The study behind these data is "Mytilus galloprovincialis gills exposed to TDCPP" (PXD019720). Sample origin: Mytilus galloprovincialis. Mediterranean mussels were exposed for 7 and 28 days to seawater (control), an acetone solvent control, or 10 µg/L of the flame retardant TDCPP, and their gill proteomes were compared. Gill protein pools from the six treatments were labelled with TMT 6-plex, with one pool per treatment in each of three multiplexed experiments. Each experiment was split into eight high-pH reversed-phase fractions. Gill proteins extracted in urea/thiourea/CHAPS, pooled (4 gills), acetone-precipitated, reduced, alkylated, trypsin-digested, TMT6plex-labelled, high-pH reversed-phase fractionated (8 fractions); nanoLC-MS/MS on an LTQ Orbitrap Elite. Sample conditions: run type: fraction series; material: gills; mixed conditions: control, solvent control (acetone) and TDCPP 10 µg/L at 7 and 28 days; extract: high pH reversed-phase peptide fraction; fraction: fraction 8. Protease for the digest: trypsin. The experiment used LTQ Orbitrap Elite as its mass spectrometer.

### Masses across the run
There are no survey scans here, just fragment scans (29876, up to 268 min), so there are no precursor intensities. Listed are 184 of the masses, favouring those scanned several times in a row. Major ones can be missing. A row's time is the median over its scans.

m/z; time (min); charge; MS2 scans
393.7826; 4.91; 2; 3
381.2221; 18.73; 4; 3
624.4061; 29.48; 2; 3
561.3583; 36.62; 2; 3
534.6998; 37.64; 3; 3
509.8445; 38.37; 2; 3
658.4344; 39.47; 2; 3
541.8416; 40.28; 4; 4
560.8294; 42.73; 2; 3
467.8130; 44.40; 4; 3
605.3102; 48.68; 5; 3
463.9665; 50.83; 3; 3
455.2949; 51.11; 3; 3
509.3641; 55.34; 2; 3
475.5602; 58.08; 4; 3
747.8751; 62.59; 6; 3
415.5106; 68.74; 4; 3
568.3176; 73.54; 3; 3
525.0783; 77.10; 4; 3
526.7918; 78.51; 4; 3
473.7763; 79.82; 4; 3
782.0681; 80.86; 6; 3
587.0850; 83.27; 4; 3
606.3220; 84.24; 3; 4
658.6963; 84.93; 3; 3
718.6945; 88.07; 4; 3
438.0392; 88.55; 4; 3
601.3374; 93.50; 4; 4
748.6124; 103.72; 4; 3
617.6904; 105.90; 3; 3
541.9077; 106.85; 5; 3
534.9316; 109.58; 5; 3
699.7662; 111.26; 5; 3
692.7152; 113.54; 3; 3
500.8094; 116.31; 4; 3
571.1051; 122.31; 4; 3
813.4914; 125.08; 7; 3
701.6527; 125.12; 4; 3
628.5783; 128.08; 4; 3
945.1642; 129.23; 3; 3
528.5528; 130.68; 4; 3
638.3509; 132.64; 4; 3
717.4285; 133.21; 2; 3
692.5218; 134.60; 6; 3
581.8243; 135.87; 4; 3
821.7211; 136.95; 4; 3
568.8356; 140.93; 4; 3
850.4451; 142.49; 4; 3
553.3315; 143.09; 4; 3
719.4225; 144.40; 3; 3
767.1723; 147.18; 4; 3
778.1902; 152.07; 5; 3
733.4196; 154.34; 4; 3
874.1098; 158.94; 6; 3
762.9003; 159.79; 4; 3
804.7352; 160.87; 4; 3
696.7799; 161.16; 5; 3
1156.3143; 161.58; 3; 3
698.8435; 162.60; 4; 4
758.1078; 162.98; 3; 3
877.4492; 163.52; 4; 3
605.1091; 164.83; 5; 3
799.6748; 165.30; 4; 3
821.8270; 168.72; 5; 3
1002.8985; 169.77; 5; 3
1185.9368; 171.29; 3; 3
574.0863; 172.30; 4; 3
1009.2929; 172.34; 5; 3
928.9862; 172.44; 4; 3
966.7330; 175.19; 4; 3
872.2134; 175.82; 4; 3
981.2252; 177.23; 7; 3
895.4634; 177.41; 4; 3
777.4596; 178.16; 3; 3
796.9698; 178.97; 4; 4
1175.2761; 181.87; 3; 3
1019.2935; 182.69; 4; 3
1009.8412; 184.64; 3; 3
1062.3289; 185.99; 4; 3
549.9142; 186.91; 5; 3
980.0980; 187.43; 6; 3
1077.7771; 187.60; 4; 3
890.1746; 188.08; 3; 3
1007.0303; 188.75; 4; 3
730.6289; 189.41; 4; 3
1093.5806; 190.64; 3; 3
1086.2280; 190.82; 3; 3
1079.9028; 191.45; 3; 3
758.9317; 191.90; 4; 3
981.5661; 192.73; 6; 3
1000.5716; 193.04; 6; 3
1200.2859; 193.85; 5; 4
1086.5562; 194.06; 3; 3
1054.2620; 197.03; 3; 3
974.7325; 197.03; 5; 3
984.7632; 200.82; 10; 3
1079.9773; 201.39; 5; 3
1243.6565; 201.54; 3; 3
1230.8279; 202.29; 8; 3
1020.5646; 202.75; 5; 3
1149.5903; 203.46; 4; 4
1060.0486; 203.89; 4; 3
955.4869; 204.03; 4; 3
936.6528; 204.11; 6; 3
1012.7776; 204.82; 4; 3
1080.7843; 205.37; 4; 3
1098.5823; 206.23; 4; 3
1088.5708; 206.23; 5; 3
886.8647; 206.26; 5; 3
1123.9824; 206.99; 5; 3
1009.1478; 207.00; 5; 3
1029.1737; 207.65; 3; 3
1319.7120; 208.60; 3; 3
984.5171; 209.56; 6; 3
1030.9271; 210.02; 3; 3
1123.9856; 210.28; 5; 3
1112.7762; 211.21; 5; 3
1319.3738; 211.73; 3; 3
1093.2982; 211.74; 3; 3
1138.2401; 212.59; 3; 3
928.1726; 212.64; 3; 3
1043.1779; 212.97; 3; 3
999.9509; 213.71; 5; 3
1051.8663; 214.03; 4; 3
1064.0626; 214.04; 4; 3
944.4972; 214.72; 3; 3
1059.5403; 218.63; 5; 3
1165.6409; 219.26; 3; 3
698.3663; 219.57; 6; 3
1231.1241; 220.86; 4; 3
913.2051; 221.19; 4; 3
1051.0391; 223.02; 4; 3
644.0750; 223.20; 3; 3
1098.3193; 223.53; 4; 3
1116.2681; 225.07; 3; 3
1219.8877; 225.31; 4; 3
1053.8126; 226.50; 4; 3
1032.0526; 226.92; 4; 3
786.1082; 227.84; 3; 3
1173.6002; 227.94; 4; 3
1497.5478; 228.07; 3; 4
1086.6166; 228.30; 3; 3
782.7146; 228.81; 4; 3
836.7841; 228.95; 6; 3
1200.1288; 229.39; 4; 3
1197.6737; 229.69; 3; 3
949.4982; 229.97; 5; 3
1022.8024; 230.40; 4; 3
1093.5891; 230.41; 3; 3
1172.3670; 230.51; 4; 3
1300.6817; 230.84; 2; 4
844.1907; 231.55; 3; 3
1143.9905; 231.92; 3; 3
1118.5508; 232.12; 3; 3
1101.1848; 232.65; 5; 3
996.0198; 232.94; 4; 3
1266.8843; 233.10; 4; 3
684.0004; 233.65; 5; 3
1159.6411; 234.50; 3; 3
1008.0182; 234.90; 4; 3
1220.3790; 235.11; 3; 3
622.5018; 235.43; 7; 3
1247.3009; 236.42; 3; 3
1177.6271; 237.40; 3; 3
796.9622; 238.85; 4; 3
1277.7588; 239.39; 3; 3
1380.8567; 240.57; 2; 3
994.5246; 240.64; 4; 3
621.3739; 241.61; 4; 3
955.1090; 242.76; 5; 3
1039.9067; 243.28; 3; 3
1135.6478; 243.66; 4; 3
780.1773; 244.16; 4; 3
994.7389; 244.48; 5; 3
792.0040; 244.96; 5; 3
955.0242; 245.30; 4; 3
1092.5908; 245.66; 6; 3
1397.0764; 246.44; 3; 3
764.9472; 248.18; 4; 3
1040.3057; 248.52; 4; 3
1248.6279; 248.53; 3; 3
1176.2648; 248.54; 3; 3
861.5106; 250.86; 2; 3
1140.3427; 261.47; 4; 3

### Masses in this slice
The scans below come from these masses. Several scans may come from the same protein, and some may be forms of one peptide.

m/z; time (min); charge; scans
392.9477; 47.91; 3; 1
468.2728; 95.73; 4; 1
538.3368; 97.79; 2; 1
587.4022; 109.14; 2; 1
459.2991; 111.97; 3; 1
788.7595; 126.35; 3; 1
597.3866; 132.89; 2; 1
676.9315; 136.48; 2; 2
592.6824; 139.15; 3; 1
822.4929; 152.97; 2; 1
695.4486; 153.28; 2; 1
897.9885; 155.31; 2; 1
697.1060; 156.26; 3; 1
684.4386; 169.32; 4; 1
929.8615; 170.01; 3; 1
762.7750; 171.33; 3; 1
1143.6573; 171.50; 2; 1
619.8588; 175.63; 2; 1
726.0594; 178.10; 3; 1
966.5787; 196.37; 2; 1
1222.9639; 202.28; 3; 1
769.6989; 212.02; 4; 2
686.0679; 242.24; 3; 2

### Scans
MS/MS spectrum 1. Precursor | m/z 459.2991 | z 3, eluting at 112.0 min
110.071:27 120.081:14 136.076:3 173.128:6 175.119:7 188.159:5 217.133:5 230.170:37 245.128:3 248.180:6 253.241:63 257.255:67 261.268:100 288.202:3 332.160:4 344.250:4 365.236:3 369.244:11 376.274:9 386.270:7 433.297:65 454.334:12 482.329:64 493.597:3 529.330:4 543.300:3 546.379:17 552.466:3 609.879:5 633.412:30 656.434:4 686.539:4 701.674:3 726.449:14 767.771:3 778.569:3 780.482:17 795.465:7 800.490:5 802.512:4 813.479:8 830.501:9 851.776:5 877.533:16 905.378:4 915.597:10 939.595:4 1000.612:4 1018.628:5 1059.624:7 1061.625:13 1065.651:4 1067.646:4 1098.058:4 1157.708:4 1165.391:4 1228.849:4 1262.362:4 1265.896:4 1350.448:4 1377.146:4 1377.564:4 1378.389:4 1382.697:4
Peak assignments:
mz,ion
376.274,y1
433.297,y2
546.379,y3
633.412,y4
780.482,y5
877.533,y6
386.270,b1
830.501,b5
1000.612,b7
482.329,b2-NH3
726.449,b4-NH3
813.479,b5-NH3
802.512,a5
332.160,internal PFS
120.081,imm. F
230.170,intact tag
What it could be:
1. (tmt)-RIPFSLGK(tmt), confident
Protein: DNA helicase (MGAL_10B081820, A0A8B6G8E2)

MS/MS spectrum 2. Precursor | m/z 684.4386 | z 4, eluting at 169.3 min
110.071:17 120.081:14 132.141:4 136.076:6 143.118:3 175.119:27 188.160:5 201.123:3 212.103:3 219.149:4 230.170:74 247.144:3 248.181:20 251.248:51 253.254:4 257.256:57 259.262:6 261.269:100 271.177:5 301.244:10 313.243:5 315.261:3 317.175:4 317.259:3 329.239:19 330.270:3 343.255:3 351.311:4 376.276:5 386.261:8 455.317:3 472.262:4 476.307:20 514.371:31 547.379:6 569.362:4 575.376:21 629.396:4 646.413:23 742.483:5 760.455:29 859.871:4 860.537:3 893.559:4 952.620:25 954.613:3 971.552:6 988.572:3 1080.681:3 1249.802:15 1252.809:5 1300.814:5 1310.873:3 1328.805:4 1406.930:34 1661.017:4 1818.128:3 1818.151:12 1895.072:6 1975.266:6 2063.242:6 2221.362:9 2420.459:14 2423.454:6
Peak assignments:
mz,ion
175.119,y1
514.371,y4
629.396,y5
742.483,y6
952.620,y8
1406.930,y10
1080.681,y15++
329.239,b1
476.307,b2
575.376,b3
646.413,b4
760.455,b5
971.552,b7
1328.805,b8
2221.362,b14
271.177,y2-NH3
301.244,a1
547.379,a3
1300.814,a8
569.362,internal PNK(tmt)
120.081,imm. F
230.170,intact tag
What it could be:
1. (tmt)-VFVANPNK(tmt)PK(tmt)PILDILLR, confident
Protein: Calcium binding protein 39 (MGAL_10B079328, A0A8B6E768)

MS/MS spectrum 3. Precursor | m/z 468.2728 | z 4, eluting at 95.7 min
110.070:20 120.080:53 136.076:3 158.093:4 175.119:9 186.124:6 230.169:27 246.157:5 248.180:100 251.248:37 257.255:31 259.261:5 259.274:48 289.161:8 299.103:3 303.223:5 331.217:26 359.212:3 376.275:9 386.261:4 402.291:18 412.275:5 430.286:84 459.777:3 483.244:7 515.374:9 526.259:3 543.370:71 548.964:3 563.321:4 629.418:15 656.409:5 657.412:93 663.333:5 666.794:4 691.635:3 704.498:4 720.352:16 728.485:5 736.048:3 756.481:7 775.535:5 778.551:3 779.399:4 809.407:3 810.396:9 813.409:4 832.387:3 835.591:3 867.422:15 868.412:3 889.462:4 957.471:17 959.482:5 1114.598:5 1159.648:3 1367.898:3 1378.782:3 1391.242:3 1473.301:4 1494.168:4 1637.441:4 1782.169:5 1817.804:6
Peak assignments: nothing assigned
What it could be: no reliable match

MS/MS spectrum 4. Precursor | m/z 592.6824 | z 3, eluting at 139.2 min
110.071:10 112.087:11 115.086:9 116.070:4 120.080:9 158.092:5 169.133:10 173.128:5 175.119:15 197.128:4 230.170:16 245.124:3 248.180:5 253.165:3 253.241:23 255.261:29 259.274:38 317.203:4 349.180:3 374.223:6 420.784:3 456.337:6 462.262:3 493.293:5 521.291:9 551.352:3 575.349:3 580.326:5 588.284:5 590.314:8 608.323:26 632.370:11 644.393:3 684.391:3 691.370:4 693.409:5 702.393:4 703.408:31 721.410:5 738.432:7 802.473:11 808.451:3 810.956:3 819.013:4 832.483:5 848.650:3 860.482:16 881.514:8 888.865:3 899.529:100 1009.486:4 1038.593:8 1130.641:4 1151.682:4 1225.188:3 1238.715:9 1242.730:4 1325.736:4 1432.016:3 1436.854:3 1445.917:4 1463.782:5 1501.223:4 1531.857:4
Peak assignments:
mz,ion
175.119,y1
349.180,y3
462.262,y4
575.349,y5
632.370,y6
703.408,y7
802.473,y8
899.529,y9
317.203,b1
374.223,b2
521.291,b3
608.323,b4
721.410,b5
158.092,y1-NH3
245.124,y2-NH3
881.514,y9-H2O
1038.593,y10-NH3
1151.682,y11-NH3
1238.715,y12-NH3
590.314,b4-H2O
860.482,b6-NH3
493.293,a3
580.326,a4
693.409,a5
169.133,internal PV-CO
197.128,internal PV
551.352,internal PVAGLL
112.087,imm. R-NH3
120.080,imm. F
230.170,intact tag
What it could be:
1. (tmt)-SGFSLRPVAGLLSSR, confident
Protein: phenylalanine 4-monooxygenase (MGAL_10B034355, A0A8B6G0G5)

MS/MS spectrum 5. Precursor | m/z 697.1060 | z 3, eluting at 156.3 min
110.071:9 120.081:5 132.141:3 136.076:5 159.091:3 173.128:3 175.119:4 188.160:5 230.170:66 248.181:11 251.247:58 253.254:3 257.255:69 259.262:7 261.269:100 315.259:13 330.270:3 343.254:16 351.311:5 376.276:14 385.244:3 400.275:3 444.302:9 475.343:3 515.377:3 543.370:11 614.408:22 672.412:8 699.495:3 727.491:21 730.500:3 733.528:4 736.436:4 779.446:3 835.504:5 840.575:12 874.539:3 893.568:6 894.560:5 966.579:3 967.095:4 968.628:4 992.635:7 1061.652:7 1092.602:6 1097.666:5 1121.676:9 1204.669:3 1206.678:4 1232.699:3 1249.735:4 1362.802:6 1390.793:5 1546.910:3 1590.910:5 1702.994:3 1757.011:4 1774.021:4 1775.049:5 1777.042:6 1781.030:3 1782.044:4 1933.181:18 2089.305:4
Peak assignments:
mz,ion
376.276,y1
733.528,y2
893.568,y3
992.635,y4
1121.676,y5
1249.735,y6
343.254,b1
444.302,b2
543.370,b3
614.408,b4
727.491,b5
840.575,b6
968.628,b7
1097.666,b8
1232.699,y6-NH3
315.259,a1
515.377,a3
699.495,a5
2089.305,p
385.244,internal TVAL
230.170,intact tag
What it could be:
1. (tmt)-LTVALLQEVC(cam)K(tmt)K(tmt), confident
Protein: DNA helicase (MGAL_10B081820, A0A8B6G8E2)

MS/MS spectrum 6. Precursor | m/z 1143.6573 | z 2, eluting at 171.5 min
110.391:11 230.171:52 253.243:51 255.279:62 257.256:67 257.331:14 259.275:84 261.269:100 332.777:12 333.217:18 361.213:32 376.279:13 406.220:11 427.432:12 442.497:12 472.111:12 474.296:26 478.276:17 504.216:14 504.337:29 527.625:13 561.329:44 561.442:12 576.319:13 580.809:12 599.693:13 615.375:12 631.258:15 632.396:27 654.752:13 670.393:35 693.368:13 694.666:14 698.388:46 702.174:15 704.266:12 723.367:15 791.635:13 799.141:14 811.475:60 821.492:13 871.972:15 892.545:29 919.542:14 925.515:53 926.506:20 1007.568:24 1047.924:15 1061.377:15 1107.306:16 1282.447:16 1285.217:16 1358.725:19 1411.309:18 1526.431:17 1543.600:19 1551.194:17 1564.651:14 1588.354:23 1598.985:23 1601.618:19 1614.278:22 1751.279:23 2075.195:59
Peak assignments:
mz,ion
376.279,y1
504.337,y2
632.396,y3
892.545,y5
1007.568,y6
361.213,b1
474.296,b2
561.329,b3
698.388,b4
811.475,b5
925.515,b6
615.375,y3-NH3
333.217,a1
670.393,a4
478.276,internal HLNI
230.171,intact tag
What it could be:
1. (tmt)-MISHLNIQIDFLQQK(tmt), confident
Protein: Centrosomal protein CEP135 (MGAL_10B079780, A0A8B6DNA3)

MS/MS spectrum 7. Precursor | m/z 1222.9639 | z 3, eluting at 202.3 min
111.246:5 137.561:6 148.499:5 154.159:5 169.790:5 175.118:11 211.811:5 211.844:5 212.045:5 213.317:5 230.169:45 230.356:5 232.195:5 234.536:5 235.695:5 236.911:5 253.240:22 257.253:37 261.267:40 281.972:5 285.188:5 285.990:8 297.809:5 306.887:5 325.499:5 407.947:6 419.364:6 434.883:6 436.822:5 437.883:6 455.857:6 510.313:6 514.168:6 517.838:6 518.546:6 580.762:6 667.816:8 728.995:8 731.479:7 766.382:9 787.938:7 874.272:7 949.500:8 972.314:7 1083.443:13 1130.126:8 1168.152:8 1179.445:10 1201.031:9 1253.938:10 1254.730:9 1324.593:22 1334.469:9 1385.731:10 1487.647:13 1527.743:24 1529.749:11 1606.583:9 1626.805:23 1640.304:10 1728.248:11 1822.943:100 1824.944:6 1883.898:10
Peak assignments:
mz,ion
175.118,y1
949.500,y8
1527.743,y13
1626.805,y14
1822.943,y16
1083.443,b7
1324.593,b9
1487.647,b10
230.169,intact tag
What it could be:
1. (tmt)-GYSQEEC(cam)LQYK(tmt)PVVYSNTIQSMMAIIR, probable
Protein: Guanine nucleotide-binding protein G(i) subunit alpha (MGAL_10B063956, A0A8B6F3L5)

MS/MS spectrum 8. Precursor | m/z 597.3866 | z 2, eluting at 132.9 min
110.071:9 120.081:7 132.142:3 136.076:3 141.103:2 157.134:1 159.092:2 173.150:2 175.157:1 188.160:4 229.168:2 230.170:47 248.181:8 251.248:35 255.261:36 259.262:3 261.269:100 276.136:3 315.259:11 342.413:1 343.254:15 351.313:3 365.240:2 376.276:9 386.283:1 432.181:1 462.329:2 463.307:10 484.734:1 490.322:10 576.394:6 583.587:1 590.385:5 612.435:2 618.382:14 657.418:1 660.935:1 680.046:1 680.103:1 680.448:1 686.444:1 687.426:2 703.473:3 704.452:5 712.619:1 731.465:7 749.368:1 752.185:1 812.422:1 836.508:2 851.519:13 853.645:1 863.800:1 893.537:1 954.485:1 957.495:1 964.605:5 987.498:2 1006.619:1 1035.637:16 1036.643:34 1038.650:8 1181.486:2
Peak assignments: nothing assigned
What it could be: unassigned

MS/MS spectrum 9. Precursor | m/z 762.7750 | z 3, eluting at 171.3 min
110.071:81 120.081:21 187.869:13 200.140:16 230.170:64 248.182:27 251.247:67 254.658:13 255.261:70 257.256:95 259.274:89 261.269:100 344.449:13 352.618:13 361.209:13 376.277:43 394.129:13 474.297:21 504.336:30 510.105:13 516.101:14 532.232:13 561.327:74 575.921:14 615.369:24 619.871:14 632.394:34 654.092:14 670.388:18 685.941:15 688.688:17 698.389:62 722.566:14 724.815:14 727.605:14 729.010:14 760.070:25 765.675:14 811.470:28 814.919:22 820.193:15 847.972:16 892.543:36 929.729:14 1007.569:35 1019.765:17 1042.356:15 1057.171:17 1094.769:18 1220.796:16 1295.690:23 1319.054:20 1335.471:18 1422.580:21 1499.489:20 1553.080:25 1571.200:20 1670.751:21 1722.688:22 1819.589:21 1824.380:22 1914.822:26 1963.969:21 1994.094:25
Same neutral mass as scan 6, in a different charge state and at about the same time. Recurring here: that scan's b3, b4, b5, y1, y2, y3, y5 and y6.
Peak assignments:
mz,ion
376.277,y1
504.336,y2
632.394,y3
892.543,y5
1007.569,y6
361.209,b1
474.297,b2
561.327,b3
698.389,b4
811.470,b5
615.369,y3-NH3
670.388,a4
110.071,imm. H
120.081,imm. F
230.170,intact tag
What it could be:
1. (tmt)-MISHLNIQIDFLQQK(tmt), confident
Protein: Centrosomal protein CEP135 (MGAL_10B079780, A0A8B6DNA3)

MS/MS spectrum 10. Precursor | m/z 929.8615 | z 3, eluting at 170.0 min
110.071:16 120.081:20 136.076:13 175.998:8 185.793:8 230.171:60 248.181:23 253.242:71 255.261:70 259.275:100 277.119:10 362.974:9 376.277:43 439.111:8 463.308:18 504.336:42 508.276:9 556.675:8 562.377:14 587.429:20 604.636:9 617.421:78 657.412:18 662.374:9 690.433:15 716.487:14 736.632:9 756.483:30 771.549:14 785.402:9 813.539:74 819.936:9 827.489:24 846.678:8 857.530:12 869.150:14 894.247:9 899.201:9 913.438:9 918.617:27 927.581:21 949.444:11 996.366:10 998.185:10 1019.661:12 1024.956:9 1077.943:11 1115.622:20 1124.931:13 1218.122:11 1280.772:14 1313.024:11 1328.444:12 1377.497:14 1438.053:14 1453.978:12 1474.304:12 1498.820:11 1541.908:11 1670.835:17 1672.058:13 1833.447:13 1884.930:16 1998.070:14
Peak assignments:
mz,ion
376.277,y1
504.336,y2
617.421,y3
716.487,y4
813.539,y5
927.581,y6
587.429,b1
771.549,b3
918.617,b4
1019.661,b5
1280.772,b7
120.081,imm. F
230.171,intact tag
What it could be:
1. (tmt)-K(tmt)LAFTFNSESFENPVLQK(tmt) with an M+1 precursor, confident
Protein: DNA helicase (MGAL_10B081820, A0A8B6G8E2)

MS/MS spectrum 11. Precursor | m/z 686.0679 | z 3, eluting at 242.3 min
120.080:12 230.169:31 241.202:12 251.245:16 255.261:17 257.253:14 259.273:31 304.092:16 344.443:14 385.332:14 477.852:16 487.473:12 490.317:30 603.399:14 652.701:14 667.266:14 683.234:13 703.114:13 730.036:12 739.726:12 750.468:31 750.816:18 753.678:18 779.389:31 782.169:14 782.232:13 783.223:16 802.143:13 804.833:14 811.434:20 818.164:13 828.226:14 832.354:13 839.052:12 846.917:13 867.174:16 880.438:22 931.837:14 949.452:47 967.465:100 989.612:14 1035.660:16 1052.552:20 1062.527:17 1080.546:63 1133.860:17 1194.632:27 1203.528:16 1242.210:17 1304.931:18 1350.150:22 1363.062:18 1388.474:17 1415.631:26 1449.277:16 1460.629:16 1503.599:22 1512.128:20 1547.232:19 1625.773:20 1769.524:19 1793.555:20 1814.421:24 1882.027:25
Peak assignments:
mz,ion
490.317,y2
603.399,y3
750.468,y4
779.389,b4
880.438,b5
967.465,b6
1080.546,b7
949.452,b6-H2O
1052.552,a7
120.080,imm. F
230.169,intact tag
What it could be:
1. (tmt)-WFTDTSIILFLNK(tmt), confident
Protein: Guanine nucleotide-binding protein G(i) subunit alpha (MGAL_10B063956, A0A8B6F3L5)

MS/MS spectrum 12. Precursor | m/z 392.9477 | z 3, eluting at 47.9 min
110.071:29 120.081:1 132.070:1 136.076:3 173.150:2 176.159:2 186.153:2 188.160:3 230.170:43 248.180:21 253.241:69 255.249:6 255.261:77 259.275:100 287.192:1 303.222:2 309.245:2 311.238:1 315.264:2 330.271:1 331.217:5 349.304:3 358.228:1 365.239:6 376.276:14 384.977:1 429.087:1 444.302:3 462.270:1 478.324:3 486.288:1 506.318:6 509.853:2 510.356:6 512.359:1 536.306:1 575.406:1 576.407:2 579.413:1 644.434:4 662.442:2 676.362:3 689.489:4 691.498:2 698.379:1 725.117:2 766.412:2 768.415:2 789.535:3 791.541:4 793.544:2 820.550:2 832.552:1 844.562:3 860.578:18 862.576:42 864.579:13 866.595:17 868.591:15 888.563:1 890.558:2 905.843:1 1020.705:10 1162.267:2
Peak assignments: nothing assigned
What it could be: not identified

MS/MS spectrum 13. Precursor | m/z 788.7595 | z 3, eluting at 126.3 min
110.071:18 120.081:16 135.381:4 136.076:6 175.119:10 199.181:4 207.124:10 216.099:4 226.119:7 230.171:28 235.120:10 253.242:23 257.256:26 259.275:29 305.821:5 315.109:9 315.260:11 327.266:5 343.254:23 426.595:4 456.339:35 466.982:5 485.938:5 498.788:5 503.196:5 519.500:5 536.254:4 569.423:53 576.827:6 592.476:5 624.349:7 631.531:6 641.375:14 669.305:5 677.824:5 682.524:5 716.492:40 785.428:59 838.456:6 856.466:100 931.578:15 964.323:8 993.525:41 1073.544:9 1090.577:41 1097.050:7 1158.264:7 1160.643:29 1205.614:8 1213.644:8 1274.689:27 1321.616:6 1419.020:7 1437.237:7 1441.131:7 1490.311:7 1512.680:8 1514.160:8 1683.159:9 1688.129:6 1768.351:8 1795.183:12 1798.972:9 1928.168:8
Peak assignments:
mz,ion
175.119,y1
641.375,y5
785.428,y7
856.466,y8
993.525,y9
1090.577,y10
343.254,b1
456.339,b2
569.423,b3
716.492,b4
931.578,b6
1160.643,b8
1274.689,b9
624.349,y5-NH3
838.456,y8-H2O
1073.544,y10-NH3
315.260,a1
207.124,internal PH-CO
216.099,internal TN
226.119,internal PQ
235.120,internal PH
110.071,imm. H
120.081,imm. F
230.171,intact tag
What it could be:
1. (tmt)-ILLFTNNDNPHAGSPQLQR, confident
Protein: DNA helicase (MGAL_10B081820, A0A8B6G8E2)

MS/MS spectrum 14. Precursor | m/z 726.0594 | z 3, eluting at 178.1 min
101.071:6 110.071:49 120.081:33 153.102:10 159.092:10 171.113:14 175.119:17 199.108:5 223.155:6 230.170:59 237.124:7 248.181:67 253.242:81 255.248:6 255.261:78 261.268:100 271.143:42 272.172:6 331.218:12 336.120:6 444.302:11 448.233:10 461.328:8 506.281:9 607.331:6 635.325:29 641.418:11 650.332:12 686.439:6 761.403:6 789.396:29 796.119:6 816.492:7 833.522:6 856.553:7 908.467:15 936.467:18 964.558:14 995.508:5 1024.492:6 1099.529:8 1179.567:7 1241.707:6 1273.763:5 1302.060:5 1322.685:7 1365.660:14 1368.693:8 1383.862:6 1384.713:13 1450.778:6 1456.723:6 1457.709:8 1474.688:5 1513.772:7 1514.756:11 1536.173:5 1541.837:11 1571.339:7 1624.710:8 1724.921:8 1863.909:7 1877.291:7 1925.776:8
Peak assignments:
mz,ion
175.119,y1
272.172,y2
833.522,y5
964.558,y6
1541.837,y11
506.281,b2
635.325,b3
789.396,b5
936.467,b6
1099.529,b7
816.492,y5-NH3
607.331,a3
761.403,a5
908.467,a6
120.081,imm. F
230.170,intact tag
What it could be:
1. (tmt)-FEEPGFYLMGFK(tmt)PR, confident
Protein: DNA helicase (MGAL_10B081820, A0A8B6G8E2)

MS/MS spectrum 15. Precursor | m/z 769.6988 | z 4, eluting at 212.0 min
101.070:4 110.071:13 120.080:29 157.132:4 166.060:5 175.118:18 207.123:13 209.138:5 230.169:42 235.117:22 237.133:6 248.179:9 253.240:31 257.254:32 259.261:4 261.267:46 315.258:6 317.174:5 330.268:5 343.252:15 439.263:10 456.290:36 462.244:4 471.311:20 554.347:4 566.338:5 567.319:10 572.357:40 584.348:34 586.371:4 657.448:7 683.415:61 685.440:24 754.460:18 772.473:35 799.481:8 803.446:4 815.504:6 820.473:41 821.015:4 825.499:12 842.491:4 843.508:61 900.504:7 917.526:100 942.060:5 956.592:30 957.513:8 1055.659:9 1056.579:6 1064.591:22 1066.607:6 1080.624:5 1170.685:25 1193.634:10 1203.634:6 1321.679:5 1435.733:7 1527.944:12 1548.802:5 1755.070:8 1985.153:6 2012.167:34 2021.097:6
Peak assignments:
mz,ion
175.118,y1
456.290,y4
584.348,y5
683.415,y6
820.473,y7
917.526,y8
1064.591,y9
1193.634,y10
1435.733,y12
2021.097,y15
343.252,b1
471.311,b2
572.357,b3
685.440,b4
772.473,b5
843.508,b6
956.592,b7
1055.659,b8
1170.685,b9
1527.944,b10
821.015,b11++
1755.070,b12
942.060,b13++
2012.167,b14
439.263,y4-NH3
567.319,y5-NH3
803.446,y7-NH3
900.504,y8-NH3
554.347,b3-H2O
754.460,b5-H2O
825.499,b6-H2O
315.258,a1
657.448,a4
207.123,internal PH-CO
209.138,internal HV-CO
235.117,internal PH
237.133,internal HV
462.244,internal PHVQ
586.371,internal DK(tmt)L
101.070,imm. Q
110.071,imm. H
120.080,imm. F
230.169,intact tag
What it could be:
1. (tmt)-LQTLSAIVDK(tmt)LNQEFPHVQPALR, confident
Protein: Coiled-coil domain-containing protein 40 (MGAL_10B003440, A0A8B6EYH3)

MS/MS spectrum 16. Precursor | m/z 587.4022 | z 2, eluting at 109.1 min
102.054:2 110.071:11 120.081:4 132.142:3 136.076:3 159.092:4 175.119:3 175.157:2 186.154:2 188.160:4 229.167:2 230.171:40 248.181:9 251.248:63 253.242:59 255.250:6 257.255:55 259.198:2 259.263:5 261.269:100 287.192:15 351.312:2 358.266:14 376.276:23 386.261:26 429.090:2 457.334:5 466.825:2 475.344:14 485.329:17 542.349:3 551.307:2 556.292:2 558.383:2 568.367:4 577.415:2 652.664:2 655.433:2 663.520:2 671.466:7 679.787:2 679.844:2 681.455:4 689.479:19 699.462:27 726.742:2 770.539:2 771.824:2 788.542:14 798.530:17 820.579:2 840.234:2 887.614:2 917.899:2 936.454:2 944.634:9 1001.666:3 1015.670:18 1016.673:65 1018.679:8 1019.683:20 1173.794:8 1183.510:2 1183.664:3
Peak assignments:
mz,ion
376.276,y1
475.344,y2
689.479,y4
788.542,y5
887.614,y6
287.192,b1
386.261,b2
485.329,b3
699.462,b5
798.530,b6
671.466,y4-H2O
770.539,y5-H2O
568.367,b4-H2O
681.455,b5-H2O
259.198,a1
358.266,a2
457.334,a3
1173.794,p
230.171,intact tag
What it could be:
1. (tmt)-GVVTLVK(tmt), confident
Protein: phenylalanine 4-monooxygenase (MGAL_10B034355, A0A8B6G0G5)

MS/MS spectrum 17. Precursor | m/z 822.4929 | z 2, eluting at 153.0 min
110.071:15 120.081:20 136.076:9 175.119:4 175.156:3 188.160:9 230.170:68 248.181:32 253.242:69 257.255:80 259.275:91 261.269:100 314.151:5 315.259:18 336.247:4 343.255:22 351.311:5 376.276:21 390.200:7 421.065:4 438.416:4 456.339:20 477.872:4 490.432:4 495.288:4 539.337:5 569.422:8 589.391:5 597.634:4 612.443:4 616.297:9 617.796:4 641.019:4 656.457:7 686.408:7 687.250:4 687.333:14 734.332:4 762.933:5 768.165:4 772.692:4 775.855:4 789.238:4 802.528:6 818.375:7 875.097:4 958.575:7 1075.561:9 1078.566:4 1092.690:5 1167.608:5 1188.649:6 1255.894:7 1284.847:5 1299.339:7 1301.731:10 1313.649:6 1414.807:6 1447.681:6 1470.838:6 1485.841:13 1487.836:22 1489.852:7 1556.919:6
Peak assignments:
mz,ion
376.276,y1
539.337,y2
686.408,y3
1075.561,y7
1188.649,y8
1301.731,y9
343.255,b1
456.339,b2
569.422,b3
656.457,b4
958.575,b7
315.259,a1
120.081,imm. F
136.076,imm. Y
230.170,intact tag
What it could be:
1. (tmt)-ILLSSSQFYK(tmt), confident
Protein: Calcium binding protein 39 (MGAL_10B079328, A0A8B6E768)

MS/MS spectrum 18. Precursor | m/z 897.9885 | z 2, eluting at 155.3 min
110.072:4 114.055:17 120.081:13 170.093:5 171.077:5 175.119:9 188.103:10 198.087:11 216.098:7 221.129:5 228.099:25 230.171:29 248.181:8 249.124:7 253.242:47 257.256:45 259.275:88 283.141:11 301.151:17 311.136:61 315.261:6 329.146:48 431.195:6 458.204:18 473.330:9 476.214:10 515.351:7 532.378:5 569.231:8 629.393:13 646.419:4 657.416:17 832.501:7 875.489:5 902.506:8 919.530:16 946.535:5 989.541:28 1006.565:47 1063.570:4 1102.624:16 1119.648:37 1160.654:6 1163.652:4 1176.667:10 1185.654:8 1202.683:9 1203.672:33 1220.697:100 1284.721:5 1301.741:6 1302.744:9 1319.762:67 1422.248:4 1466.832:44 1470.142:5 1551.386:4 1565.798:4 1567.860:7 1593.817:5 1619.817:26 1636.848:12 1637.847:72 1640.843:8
Peak assignments:
mz,ion
175.119,y1
532.378,y2
646.419,y3
832.501,y4
919.530,y5
1006.565,y6
1119.648,y7
1220.697,y8
1319.762,y9
1466.832,y10
114.055,b1
228.099,b2
329.146,b3
476.214,b4
515.351,y2-NH3
629.393,y3-NH3
902.506,y5-NH3
989.541,y6-NH3
1102.624,y7-NH3
1202.683,y8-H2O
1203.672,y8-NH3
1302.744,y9-NH3
311.136,b3-H2O
458.204,b4-H2O
301.151,a3
188.103,internal NT-CO
198.087,internal NT-H2O
216.098,internal NT
221.129,internal TF-CO
249.124,internal TF
120.081,imm. F
230.171,intact tag
What it could be:
1. (ac)-ANTFVTLSSWNK(tmt)R, confident
Protein: Galectin (MGAL_10B059578, A0A8B6BXH8)

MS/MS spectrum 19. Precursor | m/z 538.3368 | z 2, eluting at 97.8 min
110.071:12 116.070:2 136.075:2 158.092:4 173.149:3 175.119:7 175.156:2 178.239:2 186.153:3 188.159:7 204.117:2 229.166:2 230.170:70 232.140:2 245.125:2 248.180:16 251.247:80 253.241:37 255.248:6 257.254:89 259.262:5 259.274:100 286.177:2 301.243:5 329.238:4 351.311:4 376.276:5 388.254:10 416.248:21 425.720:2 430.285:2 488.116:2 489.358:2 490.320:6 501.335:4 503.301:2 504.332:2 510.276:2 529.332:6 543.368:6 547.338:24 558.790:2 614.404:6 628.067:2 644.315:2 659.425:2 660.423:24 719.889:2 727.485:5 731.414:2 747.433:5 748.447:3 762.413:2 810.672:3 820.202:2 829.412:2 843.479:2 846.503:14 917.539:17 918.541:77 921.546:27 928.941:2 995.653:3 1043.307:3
Peak assignments:
mz,ion
175.119,y1
747.433,y7
329.238,b1
430.285,b2
543.368,b3
614.404,b4
727.485,b5
158.092,y1-NH3
245.125,y2-NH3
301.243,a1
529.332,p-H2O++
230.170,intact tag
What it could be:
1. (tmt)-VTLALSSR, probable
Protein: Coiled-coil domain-containing protein 40 (MGAL_10B003440, A0A8B6EYH3)

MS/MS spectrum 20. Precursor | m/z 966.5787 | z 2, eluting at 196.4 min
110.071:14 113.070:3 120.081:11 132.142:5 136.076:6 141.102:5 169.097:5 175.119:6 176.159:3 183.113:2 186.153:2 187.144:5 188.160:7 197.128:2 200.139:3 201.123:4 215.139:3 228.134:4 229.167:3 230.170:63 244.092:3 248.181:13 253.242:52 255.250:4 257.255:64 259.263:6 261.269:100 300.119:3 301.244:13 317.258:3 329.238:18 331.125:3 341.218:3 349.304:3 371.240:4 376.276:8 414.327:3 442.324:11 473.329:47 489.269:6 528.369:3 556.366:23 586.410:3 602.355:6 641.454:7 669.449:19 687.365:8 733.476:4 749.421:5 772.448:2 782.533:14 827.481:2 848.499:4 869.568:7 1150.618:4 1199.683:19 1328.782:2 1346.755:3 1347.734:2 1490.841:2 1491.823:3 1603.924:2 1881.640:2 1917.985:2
Peak assignments:
mz,ion
376.276,y1
473.329,y2
586.410,y3
733.476,y4
1490.841,y11
1603.924,y12
329.238,b1
442.324,b2
556.366,b3
669.449,b4
782.533,b5
869.568,b6
1199.683,b9
1346.755,b10
301.244,a1
414.327,a2
528.369,a3
641.454,a4
331.125,internal SQD
341.218,internal INL
120.081,imm. F
230.170,intact tag
What it could be:
1. (tmt)-VINLLSSQDFLPK(tmt), confident
Protein: Protein kinase domain-containing protein (MGAL_10B041998, A0A8B6DNX4)

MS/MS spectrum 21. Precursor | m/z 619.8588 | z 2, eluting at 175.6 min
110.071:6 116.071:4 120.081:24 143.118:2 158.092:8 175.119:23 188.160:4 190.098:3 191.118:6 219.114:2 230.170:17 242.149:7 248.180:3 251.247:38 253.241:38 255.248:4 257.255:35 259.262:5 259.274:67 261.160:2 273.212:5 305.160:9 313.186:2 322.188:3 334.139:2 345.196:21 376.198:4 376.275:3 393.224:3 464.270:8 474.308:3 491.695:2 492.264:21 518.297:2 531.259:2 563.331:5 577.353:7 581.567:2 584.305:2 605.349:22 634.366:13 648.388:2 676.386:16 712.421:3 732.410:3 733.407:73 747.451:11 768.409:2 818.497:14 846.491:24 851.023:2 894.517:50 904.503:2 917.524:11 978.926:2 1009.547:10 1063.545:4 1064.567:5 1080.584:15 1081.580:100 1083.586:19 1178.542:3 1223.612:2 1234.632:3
Peak assignments:
mz,ion
175.119,y1
322.188,y2
393.224,y3
563.331,y5
634.366,y6
747.451,y7
894.517,y8
345.196,b1
492.264,b2
605.349,b3
676.386,b4
733.407,b5
846.491,b6
917.524,b7
158.092,y1-NH3
305.160,y2-NH3
376.198,y3-NH3
464.270,a2
577.353,a3
648.388,a4
818.497,a6
191.118,internal AF-CO
219.114,internal AF
242.149,internal LAG
261.160,internal FL
313.186,internal AGLA
120.081,imm. F
230.170,intact tag
What it could be:
1. (tmt)-DFLAGLAFR, confident
Protein: phenylalanine 4-monooxygenase (MGAL_10B034355, A0A8B6G0G5)

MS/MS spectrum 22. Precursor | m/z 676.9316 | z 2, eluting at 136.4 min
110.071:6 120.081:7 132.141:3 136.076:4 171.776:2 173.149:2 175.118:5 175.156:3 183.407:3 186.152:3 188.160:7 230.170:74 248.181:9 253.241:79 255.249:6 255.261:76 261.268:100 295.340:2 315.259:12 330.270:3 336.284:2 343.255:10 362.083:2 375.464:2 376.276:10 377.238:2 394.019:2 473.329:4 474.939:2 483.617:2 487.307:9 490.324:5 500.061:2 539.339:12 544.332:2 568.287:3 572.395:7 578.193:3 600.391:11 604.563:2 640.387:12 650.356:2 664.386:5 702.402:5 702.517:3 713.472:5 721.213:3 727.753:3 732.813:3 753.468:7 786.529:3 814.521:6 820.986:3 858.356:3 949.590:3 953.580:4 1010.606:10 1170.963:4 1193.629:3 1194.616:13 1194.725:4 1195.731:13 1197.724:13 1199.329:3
Peak assignments:
mz,ion
376.276,y1
539.339,y2
640.387,y3
753.468,y4
377.238,y4++
953.580,y6
1010.606,y7
343.255,b1
487.307,b3
600.391,b4
713.472,b5
814.521,b6
315.259,a1
572.395,a4
786.529,a6
136.076,imm. Y
230.170,intact tag
What it could be:
1. (tmt)-IGSIITYK(tmt), confident
Protein: Solute carrier family 66 member 2 (MGAL_10B059205, A0A8B6E042)

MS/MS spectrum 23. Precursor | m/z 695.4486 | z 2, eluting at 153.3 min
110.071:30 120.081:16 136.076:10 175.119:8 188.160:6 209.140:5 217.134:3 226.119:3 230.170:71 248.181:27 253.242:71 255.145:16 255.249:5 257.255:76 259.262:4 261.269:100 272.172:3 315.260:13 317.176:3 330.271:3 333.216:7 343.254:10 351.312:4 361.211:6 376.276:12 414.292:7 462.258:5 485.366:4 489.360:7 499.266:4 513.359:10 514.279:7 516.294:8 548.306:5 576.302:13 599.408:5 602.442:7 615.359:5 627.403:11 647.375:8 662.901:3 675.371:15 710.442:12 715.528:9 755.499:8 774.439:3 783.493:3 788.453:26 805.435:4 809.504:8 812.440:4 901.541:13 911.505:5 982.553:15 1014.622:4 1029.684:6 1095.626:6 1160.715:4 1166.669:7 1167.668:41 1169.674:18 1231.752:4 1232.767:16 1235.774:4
Peak assignments:
mz,ion
376.276,y1
489.360,y2
602.442,y3
715.528,y4
1029.684,y7
361.211,b1
462.258,b2
576.302,b3
675.371,b4
788.453,b5
901.541,b6
1014.622,b7
333.216,a1
548.306,a3
647.375,a4
230.170,intact tag
What it could be:
1. (tmt)-MTNVLLLK(tmt), confident
Protein: Polypyrimidine tract-binding protein 1 (MGAL_10B090586, A0A8B6BKT4)

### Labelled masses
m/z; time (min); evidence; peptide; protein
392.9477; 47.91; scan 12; unlabelled; -
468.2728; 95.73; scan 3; unlabelled; -
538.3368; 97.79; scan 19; (tmt)-VTLALSSR; Coiled-coil domain-containing protein 40 (A0A8B6EYH3)
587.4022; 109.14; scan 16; (tmt)-GVVTLVK(tmt); phenylalanine 4-monooxygenase (A0A8B6G0G5)
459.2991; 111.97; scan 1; (tmt)-RIPFSLGK(tmt); DNA helicase (A0A8B6G8E2)
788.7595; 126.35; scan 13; (tmt)-ILLFTNNDNPHAGSPQLQR; DNA helicase (A0A8B6G8E2)
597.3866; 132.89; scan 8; unlabelled; -
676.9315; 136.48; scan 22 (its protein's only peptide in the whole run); (tmt)-IGSIITYK(tmt); Solute carrier family 66 member 2 (A0A8B6E042) (rests on one peptide)
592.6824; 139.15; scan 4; (tmt)-SGFSLRPVAGLLSSR; phenylalanine 4-monooxygenase (A0A8B6G0G5)
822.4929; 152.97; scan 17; (tmt)-ILLSSSQFYK(tmt); Calcium binding protein 39 (A0A8B6E768)
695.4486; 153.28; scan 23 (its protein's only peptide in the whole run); (tmt)-MTNVLLLK(tmt); Polypyrimidine tract-binding protein 1 (A0A8B6BKT4) (rests on one peptide)
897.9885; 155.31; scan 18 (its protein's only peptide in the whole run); (ac)-ANTFVTLSSWNK(tmt)R; Galectin (A0A8B6BXH8) (rests on one peptide)
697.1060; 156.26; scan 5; (tmt)-LTVALLQEVC(cam)K(tmt)K(tmt); DNA helicase (A0A8B6G8E2)
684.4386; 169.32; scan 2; (tmt)-VFVANPNK(tmt)PK(tmt)PILDILLR; Calcium binding protein 39 (A0A8B6E768)
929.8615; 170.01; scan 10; (tmt)-K(tmt)LAFTFNSESFENPVLQK(tmt) with an M+1 precursor; DNA helicase (A0A8B6G8E2)
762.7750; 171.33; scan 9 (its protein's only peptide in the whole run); (tmt)-MISHLNIQIDFLQQK(tmt); Centrosomal protein CEP135 (A0A8B6DNA3) (rests on one peptide)
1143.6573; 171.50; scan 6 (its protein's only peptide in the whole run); (tmt)-MISHLNIQIDFLQQK(tmt); Centrosomal protein CEP135 (A0A8B6DNA3) (rests on one peptide)
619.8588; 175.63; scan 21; (tmt)-DFLAGLAFR; phenylalanine 4-monooxygenase (A0A8B6G0G5)
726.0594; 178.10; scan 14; (tmt)-FEEPGFYLMGFK(tmt)PR; DNA helicase (A0A8B6G8E2)
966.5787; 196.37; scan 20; (tmt)-VINLLSSQDFLPK(tmt); Protein kinase domain-containing protein (A0A8B6DNX4)
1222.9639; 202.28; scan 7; (tmt)-GYSQEEC(cam)LQYK(tmt)PVVYSNTIQSMMAIIR; Guanine nucleotide-binding protein G(i) subunit alpha (A0A8B6F3L5)
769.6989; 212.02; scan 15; (tmt)-LQTLSAIVDK(tmt)LNQEFPHVQPALR; Coiled-coil domain-containing protein 40 (A0A8B6EYH3)
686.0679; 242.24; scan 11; (tmt)-WFTDTSIILFLNK(tmt); Guanine nucleotide-binding protein G(i) subunit alpha (A0A8B6F3L5)

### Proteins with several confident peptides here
- Scans 1, 5, 10, 13 and 14: 5 peptides of DNA helicase (MGAL_10B081820, A0A8B6G8E2). These scans cover residues 158-176, 250-257, 332-345, 460-477 and 568-579 of its 602 residues.
- Scans 2 and 17: 2 peptides of Calcium binding protein 39 (MGAL_10B079328, A0A8B6E768). These scans cover residues 158-167 and 279-296 of its 338 residues.
- Scans 4, 16 and 21: 3 peptides of phenylalanine 4-monooxygenase (MGAL_10B034355, A0A8B6G0G5). These scans cover residues 210-233 and 401-407 of its 428 residues.
- Scans 7 and 11: 2 peptides of Guanine nucleotide-binding protein G(i) subunit alpha (MGAL_10B063956, A0A8B6F3L5). These scans cover residues 60-86 and 258-270 of its 354 residues.
- Scans 15 and 19: 2 peptides of Coiled-coil domain-containing protein 40 (MGAL_10B003440, A0A8B6EYH3). These scans cover residues 634-656 and 658-665 of its 671 residues.